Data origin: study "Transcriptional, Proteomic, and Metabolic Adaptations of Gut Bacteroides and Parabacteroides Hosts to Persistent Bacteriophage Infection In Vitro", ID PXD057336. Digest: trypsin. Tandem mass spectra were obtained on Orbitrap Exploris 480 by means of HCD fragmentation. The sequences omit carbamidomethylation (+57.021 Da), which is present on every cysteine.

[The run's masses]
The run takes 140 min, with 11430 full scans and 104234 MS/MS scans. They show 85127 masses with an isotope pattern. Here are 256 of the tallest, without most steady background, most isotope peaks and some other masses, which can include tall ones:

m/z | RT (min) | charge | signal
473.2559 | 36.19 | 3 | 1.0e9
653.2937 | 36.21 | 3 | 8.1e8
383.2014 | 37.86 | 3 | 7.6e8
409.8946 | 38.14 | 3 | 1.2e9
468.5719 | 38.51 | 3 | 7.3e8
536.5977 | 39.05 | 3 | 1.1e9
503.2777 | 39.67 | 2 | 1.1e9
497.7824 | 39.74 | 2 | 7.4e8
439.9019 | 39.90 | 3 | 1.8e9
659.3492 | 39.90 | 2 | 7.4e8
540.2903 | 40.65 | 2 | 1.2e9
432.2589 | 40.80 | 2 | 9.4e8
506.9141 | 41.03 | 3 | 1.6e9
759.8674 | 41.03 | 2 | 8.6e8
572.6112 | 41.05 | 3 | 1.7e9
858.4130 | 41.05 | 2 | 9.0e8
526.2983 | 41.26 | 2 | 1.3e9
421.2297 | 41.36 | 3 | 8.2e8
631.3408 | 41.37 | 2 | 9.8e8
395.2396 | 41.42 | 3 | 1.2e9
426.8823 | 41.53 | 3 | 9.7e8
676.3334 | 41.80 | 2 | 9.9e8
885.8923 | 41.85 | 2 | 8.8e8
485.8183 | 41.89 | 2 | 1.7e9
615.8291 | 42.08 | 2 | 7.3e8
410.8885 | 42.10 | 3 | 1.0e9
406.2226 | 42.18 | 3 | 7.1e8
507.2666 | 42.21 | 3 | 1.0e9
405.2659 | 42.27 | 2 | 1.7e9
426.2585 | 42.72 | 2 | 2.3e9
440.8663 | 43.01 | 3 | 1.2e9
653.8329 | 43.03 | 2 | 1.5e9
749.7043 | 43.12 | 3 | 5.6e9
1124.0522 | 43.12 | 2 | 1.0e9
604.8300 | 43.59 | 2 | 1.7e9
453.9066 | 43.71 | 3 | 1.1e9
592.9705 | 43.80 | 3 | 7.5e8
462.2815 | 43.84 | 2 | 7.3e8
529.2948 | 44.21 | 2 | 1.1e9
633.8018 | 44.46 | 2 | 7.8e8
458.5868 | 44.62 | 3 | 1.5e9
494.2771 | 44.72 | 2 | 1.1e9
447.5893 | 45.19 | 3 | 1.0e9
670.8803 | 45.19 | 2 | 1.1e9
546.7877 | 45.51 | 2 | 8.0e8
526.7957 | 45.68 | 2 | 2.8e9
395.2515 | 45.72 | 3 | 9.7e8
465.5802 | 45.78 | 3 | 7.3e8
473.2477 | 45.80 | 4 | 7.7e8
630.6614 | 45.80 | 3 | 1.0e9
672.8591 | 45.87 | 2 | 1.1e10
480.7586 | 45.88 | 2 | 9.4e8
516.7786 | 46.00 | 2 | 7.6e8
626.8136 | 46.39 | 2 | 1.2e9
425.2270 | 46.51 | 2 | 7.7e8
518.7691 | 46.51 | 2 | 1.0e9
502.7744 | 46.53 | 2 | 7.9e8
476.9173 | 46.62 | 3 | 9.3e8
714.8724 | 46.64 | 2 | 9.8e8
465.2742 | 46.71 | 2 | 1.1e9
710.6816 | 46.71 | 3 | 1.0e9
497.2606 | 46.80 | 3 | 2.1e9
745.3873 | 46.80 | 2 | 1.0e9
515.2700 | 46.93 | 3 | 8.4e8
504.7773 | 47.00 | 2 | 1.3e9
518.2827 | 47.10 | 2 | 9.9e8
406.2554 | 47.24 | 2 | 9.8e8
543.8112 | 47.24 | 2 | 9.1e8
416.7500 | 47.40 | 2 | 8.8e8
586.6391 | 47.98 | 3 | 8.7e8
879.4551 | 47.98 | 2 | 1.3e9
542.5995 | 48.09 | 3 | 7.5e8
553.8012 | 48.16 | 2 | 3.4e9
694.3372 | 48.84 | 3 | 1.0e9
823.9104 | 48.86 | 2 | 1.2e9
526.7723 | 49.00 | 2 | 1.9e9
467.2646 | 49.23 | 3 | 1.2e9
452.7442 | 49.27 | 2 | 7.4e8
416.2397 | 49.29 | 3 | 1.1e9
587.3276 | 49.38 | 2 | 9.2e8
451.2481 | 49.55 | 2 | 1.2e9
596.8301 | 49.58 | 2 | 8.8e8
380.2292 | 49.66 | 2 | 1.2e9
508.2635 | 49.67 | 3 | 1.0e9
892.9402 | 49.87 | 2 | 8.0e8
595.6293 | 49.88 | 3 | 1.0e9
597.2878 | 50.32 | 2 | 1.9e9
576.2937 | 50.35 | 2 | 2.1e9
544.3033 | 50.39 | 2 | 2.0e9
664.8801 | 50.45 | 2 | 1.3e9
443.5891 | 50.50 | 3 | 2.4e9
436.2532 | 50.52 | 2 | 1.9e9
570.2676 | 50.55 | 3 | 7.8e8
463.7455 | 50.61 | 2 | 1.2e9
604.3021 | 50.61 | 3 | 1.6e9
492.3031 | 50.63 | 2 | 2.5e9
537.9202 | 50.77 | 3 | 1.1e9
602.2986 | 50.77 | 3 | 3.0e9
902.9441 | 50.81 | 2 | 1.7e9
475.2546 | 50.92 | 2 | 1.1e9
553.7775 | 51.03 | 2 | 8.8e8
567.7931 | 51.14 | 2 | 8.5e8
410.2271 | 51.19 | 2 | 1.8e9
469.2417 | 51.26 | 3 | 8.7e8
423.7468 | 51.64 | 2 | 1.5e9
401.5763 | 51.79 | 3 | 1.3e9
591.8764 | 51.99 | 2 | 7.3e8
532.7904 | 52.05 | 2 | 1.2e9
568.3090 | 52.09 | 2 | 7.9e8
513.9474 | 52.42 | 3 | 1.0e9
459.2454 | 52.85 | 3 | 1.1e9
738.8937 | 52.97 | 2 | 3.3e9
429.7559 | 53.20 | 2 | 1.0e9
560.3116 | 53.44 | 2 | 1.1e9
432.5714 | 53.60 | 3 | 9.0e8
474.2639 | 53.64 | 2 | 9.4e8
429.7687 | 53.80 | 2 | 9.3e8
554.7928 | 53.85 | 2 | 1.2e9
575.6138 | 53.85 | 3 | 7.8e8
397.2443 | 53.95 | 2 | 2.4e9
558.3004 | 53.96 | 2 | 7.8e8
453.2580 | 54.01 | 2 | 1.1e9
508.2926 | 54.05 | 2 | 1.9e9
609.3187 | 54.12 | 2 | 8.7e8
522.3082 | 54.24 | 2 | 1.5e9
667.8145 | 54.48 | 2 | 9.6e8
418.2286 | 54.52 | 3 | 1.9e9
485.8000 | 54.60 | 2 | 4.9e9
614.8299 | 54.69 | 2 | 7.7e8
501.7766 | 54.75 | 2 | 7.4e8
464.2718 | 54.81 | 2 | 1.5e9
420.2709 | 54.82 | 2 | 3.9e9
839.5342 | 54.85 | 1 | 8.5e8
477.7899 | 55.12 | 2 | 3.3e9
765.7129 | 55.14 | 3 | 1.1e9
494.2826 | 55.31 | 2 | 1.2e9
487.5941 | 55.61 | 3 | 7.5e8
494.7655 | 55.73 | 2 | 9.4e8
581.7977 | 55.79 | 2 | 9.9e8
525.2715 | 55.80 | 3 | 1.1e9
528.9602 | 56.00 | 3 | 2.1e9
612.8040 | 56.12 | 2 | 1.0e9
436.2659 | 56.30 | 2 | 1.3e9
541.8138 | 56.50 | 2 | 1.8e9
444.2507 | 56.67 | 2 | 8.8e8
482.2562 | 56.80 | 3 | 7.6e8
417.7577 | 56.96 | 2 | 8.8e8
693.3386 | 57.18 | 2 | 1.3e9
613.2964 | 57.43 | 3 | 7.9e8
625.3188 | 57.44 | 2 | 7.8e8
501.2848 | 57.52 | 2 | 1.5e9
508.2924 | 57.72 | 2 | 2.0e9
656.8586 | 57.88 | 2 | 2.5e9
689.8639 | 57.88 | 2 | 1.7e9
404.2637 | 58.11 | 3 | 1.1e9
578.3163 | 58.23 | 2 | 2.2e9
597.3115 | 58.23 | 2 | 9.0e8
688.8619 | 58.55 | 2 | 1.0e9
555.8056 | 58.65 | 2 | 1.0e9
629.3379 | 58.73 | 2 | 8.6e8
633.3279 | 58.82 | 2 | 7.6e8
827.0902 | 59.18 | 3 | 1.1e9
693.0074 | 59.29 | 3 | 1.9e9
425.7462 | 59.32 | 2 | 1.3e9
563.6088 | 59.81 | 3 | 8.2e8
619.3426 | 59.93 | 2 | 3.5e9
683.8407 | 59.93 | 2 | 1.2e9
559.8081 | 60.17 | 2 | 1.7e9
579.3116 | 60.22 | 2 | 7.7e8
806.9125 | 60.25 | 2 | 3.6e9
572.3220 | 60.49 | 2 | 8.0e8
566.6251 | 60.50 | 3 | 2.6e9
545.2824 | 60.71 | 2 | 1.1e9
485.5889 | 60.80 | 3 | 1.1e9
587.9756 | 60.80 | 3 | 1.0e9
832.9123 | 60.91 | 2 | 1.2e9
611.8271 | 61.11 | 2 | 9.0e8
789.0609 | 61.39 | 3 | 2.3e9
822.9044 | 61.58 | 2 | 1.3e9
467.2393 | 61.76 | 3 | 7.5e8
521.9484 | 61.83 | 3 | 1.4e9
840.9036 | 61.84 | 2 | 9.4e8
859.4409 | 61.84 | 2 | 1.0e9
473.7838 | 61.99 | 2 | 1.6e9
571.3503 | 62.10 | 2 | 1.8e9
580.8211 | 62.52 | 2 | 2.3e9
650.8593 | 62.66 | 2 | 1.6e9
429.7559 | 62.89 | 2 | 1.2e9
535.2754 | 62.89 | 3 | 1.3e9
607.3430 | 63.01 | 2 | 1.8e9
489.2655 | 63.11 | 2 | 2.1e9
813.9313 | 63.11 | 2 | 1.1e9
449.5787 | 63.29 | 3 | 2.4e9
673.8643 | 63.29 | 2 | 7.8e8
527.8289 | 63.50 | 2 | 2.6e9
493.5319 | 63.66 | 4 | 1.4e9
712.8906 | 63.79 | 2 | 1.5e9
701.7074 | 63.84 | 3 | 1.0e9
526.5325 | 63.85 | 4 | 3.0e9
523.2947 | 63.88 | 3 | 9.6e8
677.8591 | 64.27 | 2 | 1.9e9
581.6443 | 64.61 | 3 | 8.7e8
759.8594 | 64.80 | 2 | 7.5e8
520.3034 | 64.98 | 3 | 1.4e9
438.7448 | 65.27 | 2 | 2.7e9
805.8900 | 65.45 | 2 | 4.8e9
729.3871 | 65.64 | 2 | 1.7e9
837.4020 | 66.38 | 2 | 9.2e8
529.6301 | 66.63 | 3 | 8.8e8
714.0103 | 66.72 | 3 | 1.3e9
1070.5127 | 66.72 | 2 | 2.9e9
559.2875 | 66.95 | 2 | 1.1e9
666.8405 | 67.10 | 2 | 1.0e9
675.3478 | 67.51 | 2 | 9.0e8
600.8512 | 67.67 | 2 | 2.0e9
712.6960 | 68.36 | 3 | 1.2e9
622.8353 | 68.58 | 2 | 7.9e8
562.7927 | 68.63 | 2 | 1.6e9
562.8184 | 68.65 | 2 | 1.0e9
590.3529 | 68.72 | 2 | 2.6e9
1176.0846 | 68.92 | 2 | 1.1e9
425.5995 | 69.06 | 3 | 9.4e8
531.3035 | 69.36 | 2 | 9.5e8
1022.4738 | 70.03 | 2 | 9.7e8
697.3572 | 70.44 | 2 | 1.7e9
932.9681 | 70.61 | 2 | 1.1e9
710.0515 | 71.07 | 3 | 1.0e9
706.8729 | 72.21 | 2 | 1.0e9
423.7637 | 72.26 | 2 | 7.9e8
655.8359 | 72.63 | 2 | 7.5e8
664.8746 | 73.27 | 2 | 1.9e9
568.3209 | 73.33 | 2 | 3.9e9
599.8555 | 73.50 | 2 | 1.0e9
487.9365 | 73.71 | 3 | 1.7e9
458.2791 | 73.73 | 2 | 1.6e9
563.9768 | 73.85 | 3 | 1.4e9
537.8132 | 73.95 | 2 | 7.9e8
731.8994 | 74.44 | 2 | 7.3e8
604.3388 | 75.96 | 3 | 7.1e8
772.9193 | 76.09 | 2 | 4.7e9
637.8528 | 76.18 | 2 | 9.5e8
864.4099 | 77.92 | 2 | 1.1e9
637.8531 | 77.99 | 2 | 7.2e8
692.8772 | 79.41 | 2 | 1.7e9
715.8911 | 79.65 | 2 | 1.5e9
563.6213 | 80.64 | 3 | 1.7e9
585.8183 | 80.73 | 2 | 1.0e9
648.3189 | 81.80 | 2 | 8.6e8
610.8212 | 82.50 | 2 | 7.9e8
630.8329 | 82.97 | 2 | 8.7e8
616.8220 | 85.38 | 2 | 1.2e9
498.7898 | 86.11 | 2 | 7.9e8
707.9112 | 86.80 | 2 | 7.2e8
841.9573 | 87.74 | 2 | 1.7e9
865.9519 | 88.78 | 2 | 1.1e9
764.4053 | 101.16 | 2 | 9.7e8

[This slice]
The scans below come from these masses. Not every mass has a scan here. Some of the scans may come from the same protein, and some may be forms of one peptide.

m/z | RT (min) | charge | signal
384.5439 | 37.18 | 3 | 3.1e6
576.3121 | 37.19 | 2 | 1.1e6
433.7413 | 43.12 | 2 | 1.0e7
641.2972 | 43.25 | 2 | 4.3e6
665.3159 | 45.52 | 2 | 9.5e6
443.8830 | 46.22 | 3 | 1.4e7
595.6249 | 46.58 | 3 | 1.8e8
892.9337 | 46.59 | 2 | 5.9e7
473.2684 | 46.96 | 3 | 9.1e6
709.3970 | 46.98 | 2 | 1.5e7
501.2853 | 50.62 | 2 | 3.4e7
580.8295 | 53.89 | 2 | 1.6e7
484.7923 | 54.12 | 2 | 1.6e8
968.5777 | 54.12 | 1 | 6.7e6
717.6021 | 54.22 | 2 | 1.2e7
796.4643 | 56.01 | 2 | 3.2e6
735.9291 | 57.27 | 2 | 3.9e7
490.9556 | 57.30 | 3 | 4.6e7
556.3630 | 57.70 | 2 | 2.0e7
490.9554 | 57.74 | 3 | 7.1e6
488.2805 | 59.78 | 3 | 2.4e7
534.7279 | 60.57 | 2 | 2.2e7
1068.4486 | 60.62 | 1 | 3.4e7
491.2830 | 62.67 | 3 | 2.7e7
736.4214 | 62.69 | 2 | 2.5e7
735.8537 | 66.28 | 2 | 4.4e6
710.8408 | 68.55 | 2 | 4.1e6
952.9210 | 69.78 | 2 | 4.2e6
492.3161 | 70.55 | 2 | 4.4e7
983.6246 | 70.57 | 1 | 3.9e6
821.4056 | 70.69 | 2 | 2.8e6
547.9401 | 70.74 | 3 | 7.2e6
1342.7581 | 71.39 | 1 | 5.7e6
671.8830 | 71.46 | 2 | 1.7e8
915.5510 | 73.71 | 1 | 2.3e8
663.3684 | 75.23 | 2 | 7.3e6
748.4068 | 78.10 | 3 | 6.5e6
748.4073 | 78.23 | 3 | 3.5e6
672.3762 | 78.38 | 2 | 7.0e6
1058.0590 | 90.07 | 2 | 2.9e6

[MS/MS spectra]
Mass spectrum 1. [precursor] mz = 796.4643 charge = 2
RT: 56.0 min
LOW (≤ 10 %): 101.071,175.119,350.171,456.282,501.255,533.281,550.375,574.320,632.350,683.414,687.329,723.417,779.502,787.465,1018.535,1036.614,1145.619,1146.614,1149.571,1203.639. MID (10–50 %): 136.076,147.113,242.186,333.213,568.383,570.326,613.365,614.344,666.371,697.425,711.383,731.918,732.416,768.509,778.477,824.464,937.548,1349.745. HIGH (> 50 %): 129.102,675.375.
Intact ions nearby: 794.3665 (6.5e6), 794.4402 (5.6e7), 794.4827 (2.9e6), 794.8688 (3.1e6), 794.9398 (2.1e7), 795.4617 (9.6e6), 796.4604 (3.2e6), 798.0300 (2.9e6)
Candidate: KLPSEVLLHNEAIK picked at isotope +1, 99%
What each peak is:
  147.113 y1
  574.320 y5
  711.383 y6
  824.464 y7
  937.548 y8
  1036.614 y9
  1349.745 y12
  675.375 y12 2+
  731.918 y13 2+
  242.186 b2
  666.371 b12 2+
  129.102 y1-H2O
  732.416 y13 2+ isotope

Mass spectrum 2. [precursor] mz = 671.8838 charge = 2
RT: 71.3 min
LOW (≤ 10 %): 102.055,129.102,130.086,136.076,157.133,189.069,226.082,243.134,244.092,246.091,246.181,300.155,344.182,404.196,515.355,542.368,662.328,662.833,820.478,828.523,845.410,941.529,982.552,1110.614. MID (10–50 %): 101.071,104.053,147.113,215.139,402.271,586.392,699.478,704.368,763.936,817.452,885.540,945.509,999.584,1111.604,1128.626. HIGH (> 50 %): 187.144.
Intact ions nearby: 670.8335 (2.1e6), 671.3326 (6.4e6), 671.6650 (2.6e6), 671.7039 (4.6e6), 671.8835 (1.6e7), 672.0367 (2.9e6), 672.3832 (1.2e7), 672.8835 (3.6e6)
Candidate: TLENGEIALGVVK, 99%
What each peak is:
  147.113 y1
  246.181 y2
  402.271 y4
  515.355 y5
  586.392 y6
  699.478 y7
  828.523 y8
  885.540 y9
  999.584 y10
  1128.626 y11
  215.139 b2
  344.182 b3
  129.102 y1-H2O
  130.086 y1-NH3
  982.552 y10-NH3
  1110.614 y11-H2O
  1111.604 y11-NH3
  187.144 a2
  226.082 int EN-H2O
  243.134 int LE
  244.092 int EN
  300.155 int GEI
  102.055 immonium E

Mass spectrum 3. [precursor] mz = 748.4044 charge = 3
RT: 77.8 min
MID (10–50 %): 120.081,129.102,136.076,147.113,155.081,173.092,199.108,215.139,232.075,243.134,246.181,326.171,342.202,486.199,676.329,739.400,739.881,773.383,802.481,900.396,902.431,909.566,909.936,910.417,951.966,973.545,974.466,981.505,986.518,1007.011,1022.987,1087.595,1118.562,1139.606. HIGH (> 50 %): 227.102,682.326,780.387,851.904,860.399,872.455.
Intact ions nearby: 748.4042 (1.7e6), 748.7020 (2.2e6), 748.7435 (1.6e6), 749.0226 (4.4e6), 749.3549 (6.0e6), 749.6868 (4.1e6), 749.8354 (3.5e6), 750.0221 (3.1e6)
Candidate: KAIELSTENVANGGGPFGAVIAK, 60%
What each peak is:
  147.113 y1
  802.481 y8
  973.545 y11
  1087.595 y12
  986.518 b9
  129.102 y1-H2O
  120.081 immonium F

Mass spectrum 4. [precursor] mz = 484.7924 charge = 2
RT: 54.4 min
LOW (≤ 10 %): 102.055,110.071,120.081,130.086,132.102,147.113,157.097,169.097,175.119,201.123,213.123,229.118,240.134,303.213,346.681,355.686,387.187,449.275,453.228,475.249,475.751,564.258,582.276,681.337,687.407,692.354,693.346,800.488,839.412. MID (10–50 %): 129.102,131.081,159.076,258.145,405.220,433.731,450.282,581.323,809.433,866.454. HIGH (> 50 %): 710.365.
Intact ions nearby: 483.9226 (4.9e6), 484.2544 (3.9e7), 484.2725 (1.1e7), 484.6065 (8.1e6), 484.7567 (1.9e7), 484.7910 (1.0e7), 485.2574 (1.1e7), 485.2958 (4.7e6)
Candidate: ALPADLAGLK, 85%
What each peak is:
  147.113 y1
  687.407 y7
  449.275 y9 2+
  581.323 b6
  129.102 y1-H2O
  130.086 y1-NH3

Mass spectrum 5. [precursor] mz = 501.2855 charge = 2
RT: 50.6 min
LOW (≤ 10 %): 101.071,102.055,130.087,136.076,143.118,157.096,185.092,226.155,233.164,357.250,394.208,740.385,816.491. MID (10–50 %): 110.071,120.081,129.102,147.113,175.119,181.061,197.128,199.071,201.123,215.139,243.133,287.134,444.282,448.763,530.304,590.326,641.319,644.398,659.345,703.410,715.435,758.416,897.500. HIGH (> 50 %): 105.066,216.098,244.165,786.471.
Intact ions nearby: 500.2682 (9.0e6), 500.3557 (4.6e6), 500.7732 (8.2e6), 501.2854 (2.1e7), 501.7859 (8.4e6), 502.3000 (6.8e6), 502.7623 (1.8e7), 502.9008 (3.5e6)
Candidate: SQAASLSLPK, 99%
What each peak is:
  147.113 y1
  244.165 y2
  357.250 y3
  444.282 y4
  644.398 y6
  715.435 y7
  786.471 y8
  216.098 b2
  287.134 b3
  129.102 y1-H2O
  130.087 y1-NH3
  226.155 y2-H2O
  897.500 y9-NH3
  448.763 y9-H2O 2+
  199.071 b2-NH3
  201.123 int SL
  101.071 immonium Q

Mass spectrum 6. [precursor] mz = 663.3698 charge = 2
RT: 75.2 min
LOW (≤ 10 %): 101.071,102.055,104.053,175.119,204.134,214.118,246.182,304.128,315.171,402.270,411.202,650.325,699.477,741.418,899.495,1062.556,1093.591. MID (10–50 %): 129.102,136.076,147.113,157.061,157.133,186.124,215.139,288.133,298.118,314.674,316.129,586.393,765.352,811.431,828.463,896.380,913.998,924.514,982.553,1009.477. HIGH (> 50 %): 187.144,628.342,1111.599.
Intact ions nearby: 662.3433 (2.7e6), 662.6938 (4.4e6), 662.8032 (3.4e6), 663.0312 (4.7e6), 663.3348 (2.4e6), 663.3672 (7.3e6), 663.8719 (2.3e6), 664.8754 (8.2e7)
Against scan 2, the neutral mass is about 17.03 Da lighter. Shared peaks include that scan's b2, y1, y2, y4, y6 and y7. Moved by the same mass: that scan's y10 to 982.553, y11 to 1111.599.
Candidate: TLEN[Ammonia-loss]GEIALGVVK, 70%
What each peak is:
  147.113 y1
  246.182 y2
  402.270 y4
  586.393 y6
  699.477 y7
  982.553 y10
  1111.599 y11
  215.139 b2
  129.102 y1-H2O
  1093.591 y11-H2O
  1062.556 b11-H2O
  187.144 a2
  102.055 immonium E

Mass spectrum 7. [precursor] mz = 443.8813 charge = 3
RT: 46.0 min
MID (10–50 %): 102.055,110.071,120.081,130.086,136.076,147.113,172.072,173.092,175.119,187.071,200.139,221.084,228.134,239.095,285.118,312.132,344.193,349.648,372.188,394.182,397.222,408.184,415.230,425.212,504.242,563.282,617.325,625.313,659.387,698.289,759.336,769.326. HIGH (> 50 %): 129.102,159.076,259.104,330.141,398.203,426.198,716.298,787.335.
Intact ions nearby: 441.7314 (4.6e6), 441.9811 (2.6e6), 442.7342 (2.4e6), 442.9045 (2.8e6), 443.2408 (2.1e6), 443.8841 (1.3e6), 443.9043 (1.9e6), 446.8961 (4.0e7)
Candidate: DAEAEYNKYVK, 60%
What each peak is:
  147.113 y1
  187.071 b2
  129.102 y1-H2O
  130.086 y1-NH3
  563.282 y9-H2O 2+
  159.076 a2
  102.055 immonium E
  136.076 immonium Y

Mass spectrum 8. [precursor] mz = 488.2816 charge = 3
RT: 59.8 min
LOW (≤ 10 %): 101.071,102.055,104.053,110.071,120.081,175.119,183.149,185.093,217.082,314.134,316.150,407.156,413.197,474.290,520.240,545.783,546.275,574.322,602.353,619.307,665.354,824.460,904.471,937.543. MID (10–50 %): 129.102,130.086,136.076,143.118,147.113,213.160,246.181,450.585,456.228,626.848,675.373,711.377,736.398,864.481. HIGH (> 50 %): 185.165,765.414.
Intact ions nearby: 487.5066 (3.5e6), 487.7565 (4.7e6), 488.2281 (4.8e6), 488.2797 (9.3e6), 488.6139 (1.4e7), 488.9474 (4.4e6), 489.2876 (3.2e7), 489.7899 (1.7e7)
Candidate: LPSEVLLHNEAIK, 99%
What each peak is:
  147.113 y1
  574.322 y5
  711.377 y6
  824.460 y7
  937.543 y8
  626.848 y11 2+
  675.373 y12 2+
  450.585 y12 3+
  129.102 y1-H2O
  130.086 y1-NH3
  183.149 a2
  314.134 int PSE
  316.150 int SEV
  102.055 immonium E
  110.071 immonium H

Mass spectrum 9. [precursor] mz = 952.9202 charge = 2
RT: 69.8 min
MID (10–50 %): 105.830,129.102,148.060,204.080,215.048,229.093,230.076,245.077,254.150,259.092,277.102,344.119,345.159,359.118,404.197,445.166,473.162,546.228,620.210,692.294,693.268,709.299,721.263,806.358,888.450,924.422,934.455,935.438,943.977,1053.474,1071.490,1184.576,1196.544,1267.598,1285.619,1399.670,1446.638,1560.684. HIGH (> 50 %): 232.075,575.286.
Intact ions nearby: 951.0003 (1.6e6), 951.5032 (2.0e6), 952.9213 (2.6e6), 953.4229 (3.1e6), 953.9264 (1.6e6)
Candidate: ACLNSYKSFLTNNDEE, 99%
What each peak is:
  148.060 y1
  277.102 y2
  620.210 y5
  721.263 y6
  1196.544 y10
  1446.638 y12
  1560.684 y13
  232.075 b2
  345.159 b3
  546.228 b5
  709.299 b6
  924.422 b8
  1071.490 b9
  1184.576 b10
  1285.619 b11
  1399.670 b12
  259.092 y2-H2O
  1053.474 b9-H2O
  806.358 b14-NH3 2+
  204.080 a2
  229.093 int NN
  230.076 int ND
  245.077 int DE
  344.119 int NND
  359.118 int NDE
  445.166 int TNND
  473.162 int NNDE

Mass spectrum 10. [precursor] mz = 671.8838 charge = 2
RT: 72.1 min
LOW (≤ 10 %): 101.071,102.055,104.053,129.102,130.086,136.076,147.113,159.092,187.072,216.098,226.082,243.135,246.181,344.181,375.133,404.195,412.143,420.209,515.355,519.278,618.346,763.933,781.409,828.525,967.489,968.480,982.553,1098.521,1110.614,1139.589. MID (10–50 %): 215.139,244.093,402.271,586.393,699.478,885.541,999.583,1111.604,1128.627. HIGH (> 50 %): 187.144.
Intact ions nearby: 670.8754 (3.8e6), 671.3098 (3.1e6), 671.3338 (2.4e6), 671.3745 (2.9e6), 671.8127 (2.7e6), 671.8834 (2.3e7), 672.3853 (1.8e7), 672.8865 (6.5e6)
The same precursor as scan 2. Recurring here: scan 2's y4, y5, y6, y7, y8, y9, y10 and y11.
Candidate: TLENGEIALGVVK, 99%
What each peak is:
  147.113 y1
  246.181 y2
  402.271 y4
  515.355 y5
  586.393 y6
  699.478 y7
  828.525 y8
  885.541 y9
  999.583 y10
  1128.627 y11
  215.139 b2
  344.181 b3
  129.102 y1-H2O
  130.086 y1-NH3
  982.553 y10-NH3
  1110.614 y11-H2O
  1111.604 y11-NH3
  187.144 a2
  187.072 int GE
  243.135 int LE
  102.055 immonium E
Another precursor seems to contribute: NEMWYVVSADK (2+, m/z 671.31): b2 244.093, b3 375.133, y4 420.209, y5 519.278, y6 618.346, y7 781.409, y8 967.489, y9 1098.521

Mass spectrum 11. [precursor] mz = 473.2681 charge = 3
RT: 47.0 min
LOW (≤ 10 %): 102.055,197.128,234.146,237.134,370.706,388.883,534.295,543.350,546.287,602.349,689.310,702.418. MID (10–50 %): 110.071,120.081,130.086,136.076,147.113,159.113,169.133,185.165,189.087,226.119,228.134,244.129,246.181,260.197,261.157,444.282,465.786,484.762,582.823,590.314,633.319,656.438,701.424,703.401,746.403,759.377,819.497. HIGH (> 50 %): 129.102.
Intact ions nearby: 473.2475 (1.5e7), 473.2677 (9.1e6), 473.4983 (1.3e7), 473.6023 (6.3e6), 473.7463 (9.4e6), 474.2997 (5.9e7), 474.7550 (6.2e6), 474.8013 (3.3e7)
Candidate: EKTTIVLSGVNEK, 90%
What each peak is:
  147.113 y1
  546.287 y5
  633.319 y6
  746.403 y7
  129.102 y1-H2O
  130.086 y1-NH3
  102.055 a1

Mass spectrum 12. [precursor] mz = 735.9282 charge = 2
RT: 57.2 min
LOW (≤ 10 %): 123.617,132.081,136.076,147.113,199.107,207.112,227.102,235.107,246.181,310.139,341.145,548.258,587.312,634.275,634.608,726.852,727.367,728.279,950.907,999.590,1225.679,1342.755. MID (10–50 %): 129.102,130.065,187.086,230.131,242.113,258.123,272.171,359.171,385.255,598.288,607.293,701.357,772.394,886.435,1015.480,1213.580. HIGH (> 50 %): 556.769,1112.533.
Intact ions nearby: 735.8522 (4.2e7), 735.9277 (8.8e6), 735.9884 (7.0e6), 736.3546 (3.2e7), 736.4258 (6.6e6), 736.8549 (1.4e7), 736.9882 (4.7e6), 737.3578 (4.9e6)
Compared with scan 2, this peptide measures about 128.09 Da heavier. Shared peaks include scan 2's y1, y2 and y10.
Candidate: KTLENGEIALGVVK, 90%
What each peak is:
  147.113 y1
  246.181 y2
  999.590 y10
  1342.755 y13
  1225.679 b12
  129.102 y1-H2O
Another precursor seems to contribute: AWTPENANSDIPR (2+, m/z 735.85): b2 258.123, y2 272.171, b3 359.171, y3 385.255, y5 587.312, y6 701.357, y7 772.394, y8 886.435, y9 1015.480, y10 1112.533, y11 1213.580

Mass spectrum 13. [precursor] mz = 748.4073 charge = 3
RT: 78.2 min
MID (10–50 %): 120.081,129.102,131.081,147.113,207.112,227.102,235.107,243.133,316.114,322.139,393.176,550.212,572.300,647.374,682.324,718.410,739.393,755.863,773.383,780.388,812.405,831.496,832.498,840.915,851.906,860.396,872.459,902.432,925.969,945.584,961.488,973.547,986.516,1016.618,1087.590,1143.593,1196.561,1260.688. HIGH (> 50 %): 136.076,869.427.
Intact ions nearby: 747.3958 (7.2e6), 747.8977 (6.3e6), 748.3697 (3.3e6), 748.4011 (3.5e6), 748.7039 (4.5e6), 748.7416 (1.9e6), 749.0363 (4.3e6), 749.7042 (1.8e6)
Candidate: KAIELSTENVANGGGPFGAVIAK, 60%
What each peak is:
  147.113 y1
  973.547 y11
  1087.590 y12
  986.516 b9
  129.102 y1-H2O
  120.081 immonium F
Another precursor seems to contribute: AYDEAILAGVSGVTK (2+, m/z 747.40): b2 235.107, b5 550.212, y7 647.374, y8 718.410, y9 831.496

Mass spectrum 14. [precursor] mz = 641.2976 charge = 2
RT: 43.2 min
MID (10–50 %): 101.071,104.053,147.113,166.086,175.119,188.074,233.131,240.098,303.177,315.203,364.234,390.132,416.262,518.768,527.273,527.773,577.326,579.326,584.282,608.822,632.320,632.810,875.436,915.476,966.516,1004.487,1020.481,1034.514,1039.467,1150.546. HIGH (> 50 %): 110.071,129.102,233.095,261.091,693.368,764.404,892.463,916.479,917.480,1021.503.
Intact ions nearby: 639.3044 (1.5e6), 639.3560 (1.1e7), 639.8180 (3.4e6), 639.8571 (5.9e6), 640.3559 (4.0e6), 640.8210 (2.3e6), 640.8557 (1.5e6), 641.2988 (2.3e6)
Candidate: MEEQANYIQR, 99%
What each peak is:
  175.119 y1
  303.177 y2
  416.262 y3
  579.326 y4
  693.368 y5
  764.404 y6
  892.463 y7
  1021.503 y8
  1150.546 y9
  261.091 b2
  390.132 b3
  875.436 y7-NH3
  1004.487 y8-NH3
  233.095 a2
  101.071 immonium Q
  104.053 immonium M

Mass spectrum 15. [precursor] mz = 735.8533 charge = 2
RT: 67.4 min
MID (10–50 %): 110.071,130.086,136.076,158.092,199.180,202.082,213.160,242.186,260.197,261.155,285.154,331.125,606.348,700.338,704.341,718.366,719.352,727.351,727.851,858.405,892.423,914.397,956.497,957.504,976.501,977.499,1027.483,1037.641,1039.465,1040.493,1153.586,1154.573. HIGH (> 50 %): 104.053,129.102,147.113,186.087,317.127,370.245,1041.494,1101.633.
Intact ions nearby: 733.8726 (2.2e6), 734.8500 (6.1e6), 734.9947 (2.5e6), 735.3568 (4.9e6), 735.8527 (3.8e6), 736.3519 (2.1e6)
Candidate: SNEIIFYQDGER, 60%
What each peak is:
  914.397 y7
  1027.483 y8
  202.082 b2
  331.125 b3
  158.092 y1-NH3
  136.076 immonium Y

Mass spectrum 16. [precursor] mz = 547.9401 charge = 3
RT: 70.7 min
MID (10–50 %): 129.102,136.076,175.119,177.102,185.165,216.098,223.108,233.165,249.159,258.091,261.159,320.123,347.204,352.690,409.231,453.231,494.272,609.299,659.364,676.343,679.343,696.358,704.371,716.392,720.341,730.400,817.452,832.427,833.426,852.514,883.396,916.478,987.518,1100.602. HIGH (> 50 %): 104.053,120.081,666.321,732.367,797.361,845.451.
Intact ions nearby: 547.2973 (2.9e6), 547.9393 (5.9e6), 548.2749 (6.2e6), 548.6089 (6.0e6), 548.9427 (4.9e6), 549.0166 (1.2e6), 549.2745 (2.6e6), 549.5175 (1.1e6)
Candidate: SYDRPLIMGDFTAR, 99%
What each peak is:
  175.119 y1
  347.204 y3
  494.272 y4
  609.299 y5
  666.321 y6
  797.361 y7
  696.358 y12 2+
  732.367 b6
  845.451 b7
  223.108 a2
  704.371 a6
  817.452 a7
  320.123 int GDF
  104.053 immonium M
  120.081 immonium F
  136.076 immonium Y
Another precursor seems to contribute: NTAPCIAWAAYHIR (3+, m/z 548.61): b2 216.098, y5 659.364, y6 730.400, y7 916.478, y8 987.518, y9 1100.602

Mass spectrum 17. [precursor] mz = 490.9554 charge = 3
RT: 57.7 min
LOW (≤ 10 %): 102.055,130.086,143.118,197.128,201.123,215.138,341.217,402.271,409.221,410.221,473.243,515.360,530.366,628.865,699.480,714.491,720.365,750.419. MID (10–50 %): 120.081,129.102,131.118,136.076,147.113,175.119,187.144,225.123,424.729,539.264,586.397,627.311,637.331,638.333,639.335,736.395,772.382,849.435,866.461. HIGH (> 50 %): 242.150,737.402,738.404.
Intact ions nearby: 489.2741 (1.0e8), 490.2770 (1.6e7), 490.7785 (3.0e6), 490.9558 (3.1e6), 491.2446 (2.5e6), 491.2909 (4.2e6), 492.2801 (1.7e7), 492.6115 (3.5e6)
Relative to scan 2, this peptide measures about 128.09 Da heavier. Shared peaks include scan 2's y1, y4, y5, y6 and y7.
Candidate: KTLENGEIALGVVK, 90%
What each peak is:
  147.113 y1
  402.271 y4
  515.360 y5
  586.397 y6
  699.480 y7
  772.382 b7
  129.102 y1-H2O
  130.086 y1-NH3
  102.055 immonium E

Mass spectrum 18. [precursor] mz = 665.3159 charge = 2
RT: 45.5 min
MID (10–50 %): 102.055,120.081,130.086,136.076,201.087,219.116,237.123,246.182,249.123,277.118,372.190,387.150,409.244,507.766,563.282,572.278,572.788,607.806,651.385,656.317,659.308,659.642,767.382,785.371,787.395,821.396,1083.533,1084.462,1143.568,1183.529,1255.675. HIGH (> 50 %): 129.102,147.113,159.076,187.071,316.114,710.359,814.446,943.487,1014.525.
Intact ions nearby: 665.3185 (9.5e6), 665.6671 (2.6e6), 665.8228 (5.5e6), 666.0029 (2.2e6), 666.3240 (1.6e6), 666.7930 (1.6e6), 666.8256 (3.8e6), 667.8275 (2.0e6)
Candidate: DAEAEYNKYVK, 90%
What each peak is:
  147.113 y1
  246.182 y2
  409.244 y3
  651.385 y5
  814.446 y6
  943.487 y7
  1014.525 y8
  507.766 y8 2+
  1143.568 y9
  607.806 y10 2+
  187.071 b2
  316.114 b3
  387.150 b4
  1084.462 b9
  1183.529 b10
  129.102 y1-H2O
  130.086 y1-NH3
  563.282 y9-H2O 2+
  159.076 a2
  656.317 p-H2O 2+
  201.087 int AE
  102.055 immonium E
  136.076 immonium Y

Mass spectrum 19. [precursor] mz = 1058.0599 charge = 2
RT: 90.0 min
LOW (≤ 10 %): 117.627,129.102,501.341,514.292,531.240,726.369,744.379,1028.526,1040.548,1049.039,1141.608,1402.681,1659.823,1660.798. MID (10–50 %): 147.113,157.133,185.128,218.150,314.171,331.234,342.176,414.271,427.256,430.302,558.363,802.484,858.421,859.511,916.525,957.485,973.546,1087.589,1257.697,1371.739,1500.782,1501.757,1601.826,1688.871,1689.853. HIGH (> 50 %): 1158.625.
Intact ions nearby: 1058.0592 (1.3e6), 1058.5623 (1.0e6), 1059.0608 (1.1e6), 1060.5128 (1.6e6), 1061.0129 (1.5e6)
Candidate: AIELSTENVANGGGPFGAVIAK, 99%
What each peak is:
  147.113 y1
  218.150 y2
  331.234 y3
  430.302 y4
  501.341 y5
  558.363 y6
  802.484 y8
  859.511 y9
  916.525 y10
  973.546 y11
  1087.589 y12
  1158.625 y13
  1257.697 y14
  1371.739 y15
  1500.782 y16
  1601.826 y17
  1688.871 y18
  185.128 b2
  314.171 b3
  427.256 b4
  514.292 b5
  744.379 b7
  858.421 b8
  957.485 b9
  1028.526 b10
  129.102 y1-H2O
  1141.608 y13-NH3
  726.369 b7-H2O
  157.133 a2
  342.176 int VANG

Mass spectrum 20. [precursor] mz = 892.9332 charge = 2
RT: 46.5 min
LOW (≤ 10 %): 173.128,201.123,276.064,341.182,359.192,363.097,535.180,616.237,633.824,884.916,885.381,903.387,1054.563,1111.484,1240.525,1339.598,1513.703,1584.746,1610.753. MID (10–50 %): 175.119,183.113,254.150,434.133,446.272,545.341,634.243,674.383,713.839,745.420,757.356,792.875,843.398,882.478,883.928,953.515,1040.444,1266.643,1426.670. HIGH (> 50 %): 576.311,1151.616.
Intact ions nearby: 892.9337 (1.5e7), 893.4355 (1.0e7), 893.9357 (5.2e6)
Candidate: VTASCDPTAHAEVSAIR, 99%
What each peak is:
  175.119 y1
  446.272 y4
  545.341 y5
  674.383 y6
  745.420 y7
  882.478 y8
  953.515 y9
  1054.563 y10
  1151.616 y11
  576.311 y11 2+
  1266.643 y12
  633.824 y12 2+
  1426.670 y13
  713.839 y13 2+
  1513.703 y14
  757.356 y14 2+
  1584.746 y15
  792.875 y15 2+
  843.398 y16 2+
  201.123 b2
  359.192 b4
  903.387 b9
  1040.444 b10
  1111.484 b11
  1240.525 b12
  1339.598 b13
  1610.753 b16
  183.113 b2-H2O
  254.150 b3-H2O
  341.182 b4-H2O
  616.237 b6-H2O
  885.381 b9-H2O
  173.128 a2
  883.928 p-H2O 2+
  276.064 int CD
  363.097 int SCD
  434.133 int ASCD

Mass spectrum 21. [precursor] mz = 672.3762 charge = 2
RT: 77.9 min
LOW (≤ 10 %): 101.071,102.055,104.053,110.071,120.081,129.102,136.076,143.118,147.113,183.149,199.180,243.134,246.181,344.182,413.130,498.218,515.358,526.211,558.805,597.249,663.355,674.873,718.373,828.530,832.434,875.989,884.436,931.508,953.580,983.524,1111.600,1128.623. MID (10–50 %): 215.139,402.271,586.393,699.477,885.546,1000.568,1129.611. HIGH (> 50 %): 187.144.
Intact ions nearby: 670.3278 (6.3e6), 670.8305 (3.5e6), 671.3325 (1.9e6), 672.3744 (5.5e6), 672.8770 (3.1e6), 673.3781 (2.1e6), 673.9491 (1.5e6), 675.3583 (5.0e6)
Against scan 2, this peptide measures about 0.98 Da heavier. Recurring here: scan 2's b3, y1, y2, y4, y5, y6, y7 and y9. Moved by the same mass: that scan's y10 to 1000.568, y11 to 1129.611.
Candidate: TLEN[Deamidated]GEIALGVVK, 99%
What each peak is:
  147.113 y1
  246.181 y2
  402.271 y4
  515.358 y5
  586.393 y6
  699.477 y7
  885.546 y9
  1000.568 y10
  1129.611 y11
  215.139 b2
  344.182 b3
  129.102 y1-H2O
  1111.600 y11-H2O
  498.218 b5-H2O
  187.144 a2
  243.134 int LE
  102.055 immonium E

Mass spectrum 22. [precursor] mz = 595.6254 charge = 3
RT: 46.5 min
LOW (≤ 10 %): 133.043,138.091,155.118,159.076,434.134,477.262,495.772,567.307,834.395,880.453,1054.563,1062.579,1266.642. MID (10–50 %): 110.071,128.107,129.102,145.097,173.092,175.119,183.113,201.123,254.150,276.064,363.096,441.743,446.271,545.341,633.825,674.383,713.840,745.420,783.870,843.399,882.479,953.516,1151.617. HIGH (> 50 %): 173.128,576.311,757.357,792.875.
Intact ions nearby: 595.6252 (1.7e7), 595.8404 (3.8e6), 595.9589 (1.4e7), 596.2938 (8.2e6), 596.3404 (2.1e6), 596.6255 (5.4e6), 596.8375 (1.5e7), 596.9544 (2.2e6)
The same neutral mass as scan 20, in a different charge state and at about the same time. Shared peaks include scan 20's y11, y11 2+, y12, y12 2+, y13 2+, y14 2+, y15 2+ and y16 2+.
Candidate: VTASCDPTAHAEVSAIR, 99%
What each peak is:
  175.119 y1
  446.271 y4
  545.341 y5
  674.383 y6
  745.420 y7
  882.479 y8
  441.743 y8 2+
  953.516 y9
  477.262 y9 2+
  1054.563 y10
  1151.617 y11
  576.311 y11 2+
  1266.642 y12
  633.825 y12 2+
  713.840 y13 2+
  757.357 y14 2+
  792.875 y15 2+
  843.399 y16 2+
  201.123 b2
  567.307 y11-H2O 2+
  783.870 y15-H2O 2+
  834.395 y16-H2O 2+
  183.113 b2-H2O
  254.150 b3-H2O
  173.128 a2
  145.097 int TA-CO
  159.076 int AS
  173.092 int TA
  276.064 int CD
  363.096 int SCD
  434.134 int ASCD
  110.071 immonium H
  133.043 immonium C(cam)

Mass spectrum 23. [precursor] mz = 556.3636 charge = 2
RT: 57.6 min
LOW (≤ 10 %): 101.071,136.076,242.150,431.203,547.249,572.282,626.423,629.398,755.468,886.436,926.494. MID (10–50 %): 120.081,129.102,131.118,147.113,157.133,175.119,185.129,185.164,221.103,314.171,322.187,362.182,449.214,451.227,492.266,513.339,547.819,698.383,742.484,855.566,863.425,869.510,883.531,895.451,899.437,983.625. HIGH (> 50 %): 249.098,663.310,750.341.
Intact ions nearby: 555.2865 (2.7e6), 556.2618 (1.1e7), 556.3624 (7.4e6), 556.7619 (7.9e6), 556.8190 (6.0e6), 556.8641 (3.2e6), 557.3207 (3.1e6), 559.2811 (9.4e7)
Candidate: KQILAALNIK, 90%
What each peak is:
  147.113 y1
  629.398 y6
  742.484 y7
  855.566 y8
  983.625 y9
  129.102 y1-H2O
  101.071 immonium Q
Another precursor seems to contribute: QTGAEIPLGVK (2+, m/z 556.82): y5 513.339, y6 626.423, y7 755.468, y9 883.531

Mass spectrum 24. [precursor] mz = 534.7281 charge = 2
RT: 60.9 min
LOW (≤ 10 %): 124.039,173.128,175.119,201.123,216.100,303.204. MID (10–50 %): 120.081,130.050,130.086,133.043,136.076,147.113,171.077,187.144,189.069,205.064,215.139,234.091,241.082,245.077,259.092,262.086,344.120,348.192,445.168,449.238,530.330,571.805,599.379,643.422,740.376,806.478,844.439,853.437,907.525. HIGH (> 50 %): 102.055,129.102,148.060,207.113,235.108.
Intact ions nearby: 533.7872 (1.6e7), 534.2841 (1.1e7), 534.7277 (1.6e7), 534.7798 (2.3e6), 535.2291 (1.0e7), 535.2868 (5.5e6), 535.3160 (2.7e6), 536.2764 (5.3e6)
Relative to scan 9, this peptide measures about 836.38 Da lighter. Recurring here: that scan's y1. Shifted by that mass: scan 9's b9 to 235.108 (b2 here), b10 to 348.192 (b3 here), b11 to 449.238 (b4 here).
Candidate: SFLTNNDEE, 99%
What each peak is:
  148.060 y1
  235.108 b2
  348.192 b3
  449.238 b4
  130.050 y1-H2O
  259.092 y2-H2O
  207.113 a2
  344.120 int NND
  445.168 int TNND
  102.055 immonium E
  120.081 immonium F

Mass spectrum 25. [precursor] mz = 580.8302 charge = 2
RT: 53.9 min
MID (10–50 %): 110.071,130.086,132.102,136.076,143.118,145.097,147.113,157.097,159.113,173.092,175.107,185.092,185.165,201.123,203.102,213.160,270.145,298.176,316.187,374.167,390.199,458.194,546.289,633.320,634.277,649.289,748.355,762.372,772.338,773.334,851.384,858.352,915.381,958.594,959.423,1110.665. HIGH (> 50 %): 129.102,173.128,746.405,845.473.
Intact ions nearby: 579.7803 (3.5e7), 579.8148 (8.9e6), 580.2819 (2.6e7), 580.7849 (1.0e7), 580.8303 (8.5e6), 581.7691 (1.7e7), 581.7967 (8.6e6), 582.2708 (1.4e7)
Compared with scan 11, this peptide measures about 257.14 Da lighter. Shared peaks include that scan's y1, y5, y6 and y7.
Candidate: TTIVLSGVNEK, 99%
What each peak is:
  147.113 y1
  390.199 y3
  546.289 y5
  633.320 y6
  746.405 y7
  845.473 y8
  203.102 b2
  316.187 b3
  129.102 y1-H2O
  130.086 y1-NH3
  185.092 b2-H2O
  298.176 b3-H2O
  175.107 a2

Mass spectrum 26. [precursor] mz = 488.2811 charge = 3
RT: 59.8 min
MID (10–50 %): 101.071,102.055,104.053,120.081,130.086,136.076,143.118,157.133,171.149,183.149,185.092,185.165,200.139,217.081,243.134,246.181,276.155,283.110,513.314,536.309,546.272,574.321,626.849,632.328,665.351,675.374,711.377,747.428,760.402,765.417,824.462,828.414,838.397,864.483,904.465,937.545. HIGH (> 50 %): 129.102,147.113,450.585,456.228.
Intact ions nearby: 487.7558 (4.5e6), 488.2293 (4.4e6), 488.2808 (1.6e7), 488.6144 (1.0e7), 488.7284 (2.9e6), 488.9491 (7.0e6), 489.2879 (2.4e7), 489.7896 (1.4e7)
The same precursor as scan 8 and at about the same time. Recurring here: scan 8's y1, y5, y6, y7, y8, y11 2+, y12 2+ and y12 3+.
Candidate: LPSEVLLHNEAIK, 99%
What each peak is:
  147.113 y1
  574.321 y5
  711.377 y6
  824.462 y7
  937.545 y8
  626.849 y11 2+
  675.374 y12 2+
  450.585 y12 3+
  129.102 y1-H2O
  130.086 y1-NH3
  183.149 a2
  102.055 immonium E

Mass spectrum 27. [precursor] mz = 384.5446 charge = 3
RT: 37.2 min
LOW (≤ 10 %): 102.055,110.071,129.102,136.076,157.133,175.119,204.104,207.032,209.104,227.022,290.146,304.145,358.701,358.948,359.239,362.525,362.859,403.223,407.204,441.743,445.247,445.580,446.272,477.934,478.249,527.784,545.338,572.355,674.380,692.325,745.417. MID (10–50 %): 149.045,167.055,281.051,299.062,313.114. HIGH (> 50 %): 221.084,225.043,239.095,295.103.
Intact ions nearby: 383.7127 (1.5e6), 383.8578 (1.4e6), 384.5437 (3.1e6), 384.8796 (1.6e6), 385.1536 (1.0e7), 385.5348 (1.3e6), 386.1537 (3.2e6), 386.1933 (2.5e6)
Relative to scan 20, the neutral mass is about 633.24 Da lighter. Recurring here: scan 20's y1, y4, y5, y6 and y7. Moved by the same mass: that scan's b10 to 407.204 (b4 here).
Candidate: PTAHAEVSAIR, 90%
What each peak is:
  175.119 y1
  359.239 y3
  446.272 y4
  545.338 y5
  674.380 y6
  745.417 y7
  441.743 y8 2+
  527.784 y10 2+
  407.204 b4
  204.104 b4 2+
  304.145 b6 2+
  102.055 immonium E
  110.071 immonium H

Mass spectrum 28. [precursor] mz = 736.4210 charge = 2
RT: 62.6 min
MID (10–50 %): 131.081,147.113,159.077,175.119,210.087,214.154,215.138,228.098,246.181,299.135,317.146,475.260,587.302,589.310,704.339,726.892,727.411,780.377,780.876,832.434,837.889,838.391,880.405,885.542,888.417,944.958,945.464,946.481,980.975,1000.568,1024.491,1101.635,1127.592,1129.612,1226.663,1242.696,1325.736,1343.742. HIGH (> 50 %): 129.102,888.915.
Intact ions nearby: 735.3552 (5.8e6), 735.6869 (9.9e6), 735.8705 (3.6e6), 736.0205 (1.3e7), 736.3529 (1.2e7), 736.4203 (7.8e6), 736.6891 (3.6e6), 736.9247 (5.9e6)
Compared with scan 12, this peptide measures about 0.99 Da heavier. Shared peaks include that scan's y1 and y2. Moved by the same mass: scan 12's b12 to 1226.663, y10 to 1000.568, y13 to 1343.742.
Candidate: KTLEN[Deamidated]GEIALGVVK, 99%
What each peak is:
  147.113 y1
  246.181 y2
  885.542 y9
  1000.568 y10
  1129.612 y11
  1242.696 y12
  1343.742 y13
  587.302 b5
  1127.592 b11
  1226.663 b12
  1325.736 b13
  129.102 y1-H2O
  727.411 p-H2O 2+

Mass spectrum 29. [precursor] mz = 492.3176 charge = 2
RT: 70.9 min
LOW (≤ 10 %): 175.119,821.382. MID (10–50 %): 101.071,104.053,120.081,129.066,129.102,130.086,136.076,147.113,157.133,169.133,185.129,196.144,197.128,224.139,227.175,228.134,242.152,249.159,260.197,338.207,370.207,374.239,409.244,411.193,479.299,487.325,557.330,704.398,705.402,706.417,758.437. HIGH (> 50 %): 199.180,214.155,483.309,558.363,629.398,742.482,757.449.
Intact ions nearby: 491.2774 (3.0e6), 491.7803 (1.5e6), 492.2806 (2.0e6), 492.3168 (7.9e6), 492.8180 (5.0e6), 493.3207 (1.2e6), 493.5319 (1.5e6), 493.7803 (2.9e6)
Compared with scan 23, this peptide measures about 128.09 Da lighter. Recurring here: that scan's y1, y6 and y7.
Candidate: QILAALNIK, 99%
What each peak is:
  147.113 y1
  260.197 y2
  374.239 y3
  487.325 y4
  558.363 y5
  629.398 y6
  742.482 y7
  242.152 b2
  129.102 y1-H2O
  130.086 y1-NH3
  224.139 b2-H2O
  338.207 b3-NH3
  409.244 b4-NH3
  479.299 b5-H2O
  706.417 b7-H2O
  101.071 a1
  214.155 a2
  483.309 p-H2O 2+
  157.133 int LA-CO
  185.129 int LA
  199.180 int IL-CO
  227.175 int IL
  228.134 int LN
  370.207 int AALN

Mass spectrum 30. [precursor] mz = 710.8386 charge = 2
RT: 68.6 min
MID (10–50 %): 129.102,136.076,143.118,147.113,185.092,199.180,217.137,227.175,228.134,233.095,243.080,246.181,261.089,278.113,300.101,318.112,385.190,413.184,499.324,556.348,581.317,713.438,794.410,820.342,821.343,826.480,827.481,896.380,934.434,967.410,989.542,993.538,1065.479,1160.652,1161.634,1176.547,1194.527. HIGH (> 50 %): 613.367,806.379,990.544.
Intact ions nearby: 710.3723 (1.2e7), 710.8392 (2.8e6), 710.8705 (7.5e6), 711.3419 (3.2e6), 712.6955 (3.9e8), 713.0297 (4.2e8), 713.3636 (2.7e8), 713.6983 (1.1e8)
Candidate: MIELLSGDEEQR picked at isotope +1, 50%; alternatively EMLRHGGMSAGFK, 10%
The evidence is split between these peptides.
What each peak is (first sequence):
  820.342 y7
  217.137 a2
  821.343 y7 isotope

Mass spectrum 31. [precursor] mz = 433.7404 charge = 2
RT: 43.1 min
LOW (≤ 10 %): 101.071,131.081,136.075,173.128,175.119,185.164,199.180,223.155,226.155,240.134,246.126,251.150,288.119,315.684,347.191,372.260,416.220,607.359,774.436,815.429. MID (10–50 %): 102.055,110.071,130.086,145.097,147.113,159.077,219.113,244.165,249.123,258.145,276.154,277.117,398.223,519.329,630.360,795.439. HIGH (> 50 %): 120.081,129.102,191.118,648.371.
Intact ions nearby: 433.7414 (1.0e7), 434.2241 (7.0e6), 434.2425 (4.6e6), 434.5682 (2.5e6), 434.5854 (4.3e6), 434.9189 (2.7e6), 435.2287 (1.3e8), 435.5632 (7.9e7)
Candidate: AFEFKPK, 99%
What each peak is:
  147.113 y1
  244.165 y2
  372.260 y3
  519.329 y4
  648.371 y5
  795.439 y6
  398.223 y6 2+
  219.113 b2
  129.102 y1-H2O
  130.086 y1-NH3
  226.155 y2-H2O
  630.360 y5-H2O
  315.684 y5-H2O 2+
  191.118 a2
  249.123 int FE-CO
  277.117 int FE
  102.055 immonium E
  120.081 immonium F

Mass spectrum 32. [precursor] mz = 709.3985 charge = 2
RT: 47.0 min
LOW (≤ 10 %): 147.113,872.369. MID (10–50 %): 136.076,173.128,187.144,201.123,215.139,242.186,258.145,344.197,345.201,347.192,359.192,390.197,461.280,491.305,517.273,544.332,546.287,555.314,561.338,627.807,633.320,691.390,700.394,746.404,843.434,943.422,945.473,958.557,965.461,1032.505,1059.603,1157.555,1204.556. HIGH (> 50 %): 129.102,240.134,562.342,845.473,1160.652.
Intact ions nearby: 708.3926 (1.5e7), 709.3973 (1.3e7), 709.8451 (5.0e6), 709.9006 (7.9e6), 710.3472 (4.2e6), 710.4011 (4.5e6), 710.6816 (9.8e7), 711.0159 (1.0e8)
The same neutral mass as scan 11, at another charge and at about the same time. The peaks in common include that scan's y1, y5, y6 and y7.
Candidate: EKTTIVLSGVNEK, 99%
What each peak is:
  147.113 y1
  390.197 y3
  546.287 y5
  633.320 y6
  746.404 y7
  845.473 y8
  958.557 y9
  1059.603 y10
  1160.652 y11
  258.145 b2
  359.192 b3
  129.102 y1-H2O
  240.134 b2-H2O
  555.314 b5-H2O
  700.394 p-H2O 2+
  173.128 int LS-CO
  201.123 int LS
Another precursor seems to contribute: LTGDSSNNIDLNR (2+, m/z 709.85): b2 215.139, y4 517.273, y8 945.473, y9 1032.505, y11 1204.556

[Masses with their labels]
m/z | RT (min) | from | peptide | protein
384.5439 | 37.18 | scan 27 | PTAHAEVSAIR | guaD
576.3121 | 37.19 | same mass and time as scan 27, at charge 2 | PTAHAEVSAIR | guaD
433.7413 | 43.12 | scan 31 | AFEFKPK | dauA
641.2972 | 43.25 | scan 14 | MEEQANYIQR | ATP-binding protein (A0A414LBE7)
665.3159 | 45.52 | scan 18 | DAEAEYNKYVK | nqrC
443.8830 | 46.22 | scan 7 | DAEAEYNKYVK (uncertain) | nqrC, if the peptide is right
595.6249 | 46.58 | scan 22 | VTASCDPTAHAEVSAIR | guaD
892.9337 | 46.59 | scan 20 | VTASCDPTAHAEVSAIR | guaD
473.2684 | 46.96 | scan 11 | EKTTIVLSGVNEK | dauA
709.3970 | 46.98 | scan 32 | EKTTIVLSGVNEK | dauA
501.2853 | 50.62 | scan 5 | SQAASLSLPK | ATP-binding protein (A0A414LBE7)
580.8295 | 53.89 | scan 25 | TTIVLSGVNEK | dauA
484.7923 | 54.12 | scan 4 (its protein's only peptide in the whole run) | ALPADLAGLK | Fimbrillin family protein (A0AAI9WGI2) (rests on one peptide)
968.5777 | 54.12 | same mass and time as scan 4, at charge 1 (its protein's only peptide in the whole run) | ALPADLAGLK | Fimbrillin family protein (A0AAI9WGI2) (rests on one peptide)
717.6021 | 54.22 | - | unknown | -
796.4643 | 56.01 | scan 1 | KLPSEVLLHNEAIK picked at isotope +1 | guaD
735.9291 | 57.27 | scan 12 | KTLENGEIALGVVK | nqrC
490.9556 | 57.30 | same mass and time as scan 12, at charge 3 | KTLENGEIALGVVK | nqrC
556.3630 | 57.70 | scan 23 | KQILAALNIK | nqrC
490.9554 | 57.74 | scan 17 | KTLENGEIALGVVK | nqrC
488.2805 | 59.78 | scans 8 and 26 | LPSEVLLHNEAIK | guaD
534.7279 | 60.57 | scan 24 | SFLTNNDEE | nqrC
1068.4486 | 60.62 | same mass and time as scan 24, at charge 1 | SFLTNNDEE | nqrC
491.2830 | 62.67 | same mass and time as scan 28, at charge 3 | KTLEN[Deamidated]GEIALGVVK | nqrC
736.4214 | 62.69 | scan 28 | KTLEN[Deamidated]GEIALGVVK | nqrC
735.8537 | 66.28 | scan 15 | SNEIIFYQDGER (uncertain) | ATP-binding protein (A0A414LBE7), if the peptide is right
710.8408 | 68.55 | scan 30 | MIELLSGDEEQR picked at isotope +1 (only a guess) | ATP-binding protein (A0A414LBE7), if the peptide is right
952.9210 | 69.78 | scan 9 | ACLNSYKSFLTNNDEE | nqrC
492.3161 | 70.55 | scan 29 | QILAALNIK | nqrC
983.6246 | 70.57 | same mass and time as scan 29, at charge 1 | QILAALNIK | nqrC
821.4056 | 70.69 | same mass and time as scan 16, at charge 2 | SYDRPLIMGDFTAR | ATP-binding protein (A0A414LBE7)
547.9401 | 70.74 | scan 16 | SYDRPLIMGDFTAR | ATP-binding protein (A0A414LBE7)
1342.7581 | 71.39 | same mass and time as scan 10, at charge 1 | TLENGEIALGVVK | nqrC
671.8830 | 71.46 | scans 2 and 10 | TLENGEIALGVVK | nqrC
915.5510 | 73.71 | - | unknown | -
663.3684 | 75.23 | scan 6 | TLEN[Ammonia-loss]GEIALGVVK (uncertain) | nqrC, if the peptide is right
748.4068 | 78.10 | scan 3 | KAIELSTENVANGGGPFGAVIAK (uncertain) | guaD, if the peptide is right
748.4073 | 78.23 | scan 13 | KAIELSTENVANGGGPFGAVIAK (uncertain) | guaD, if the peptide is right
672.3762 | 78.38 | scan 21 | TLEN[Deamidated]GEIALGVVK | nqrC
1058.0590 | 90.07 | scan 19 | AIELSTENVANGGGPFGAVIAK | guaD

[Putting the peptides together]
- Scans 1, 8, 19, 20, 22, 26 and 27: 5 peptides of Guanine deaminase (guaD, A0A6N2SRF5, Bacteroides intestinalis). These scans cover residues 10-31, 43-59 and 128-141 of its 155 residues. Scans 3 and 13 may belong here too.
- Scans 2, 9, 10, 12, 17, 18, 21, 23, 24, 28 and 29: 7 peptides of Na(+)-translocating NADH-quinone reductase subunit C (nqrC, A0A415AQY6, Bacteroides intestinalis). These scans cover residues 45-54, 58-68, 170-183 and 213-228 of its 228 residues. Scans 6 and 7 may belong here too.
- Scans 5, 14 and 16: 3 peptides of ATP-binding protein (DW712_09930, A0A414LBE7, Bacteroides intestinalis). These scans cover residues 1-10, 86-99 and 143-152 of its 280 residues. Scans 15 and 30 may belong here too.
- Scans 11, 25, 31 and 32: 3 peptides of C4-dicarboxylic acid transporter DauA (dauA, A0A6N2WUC7, Bacteroides intestinalis). These scans cover residues 3-9 and 512-524 of its 560 residues.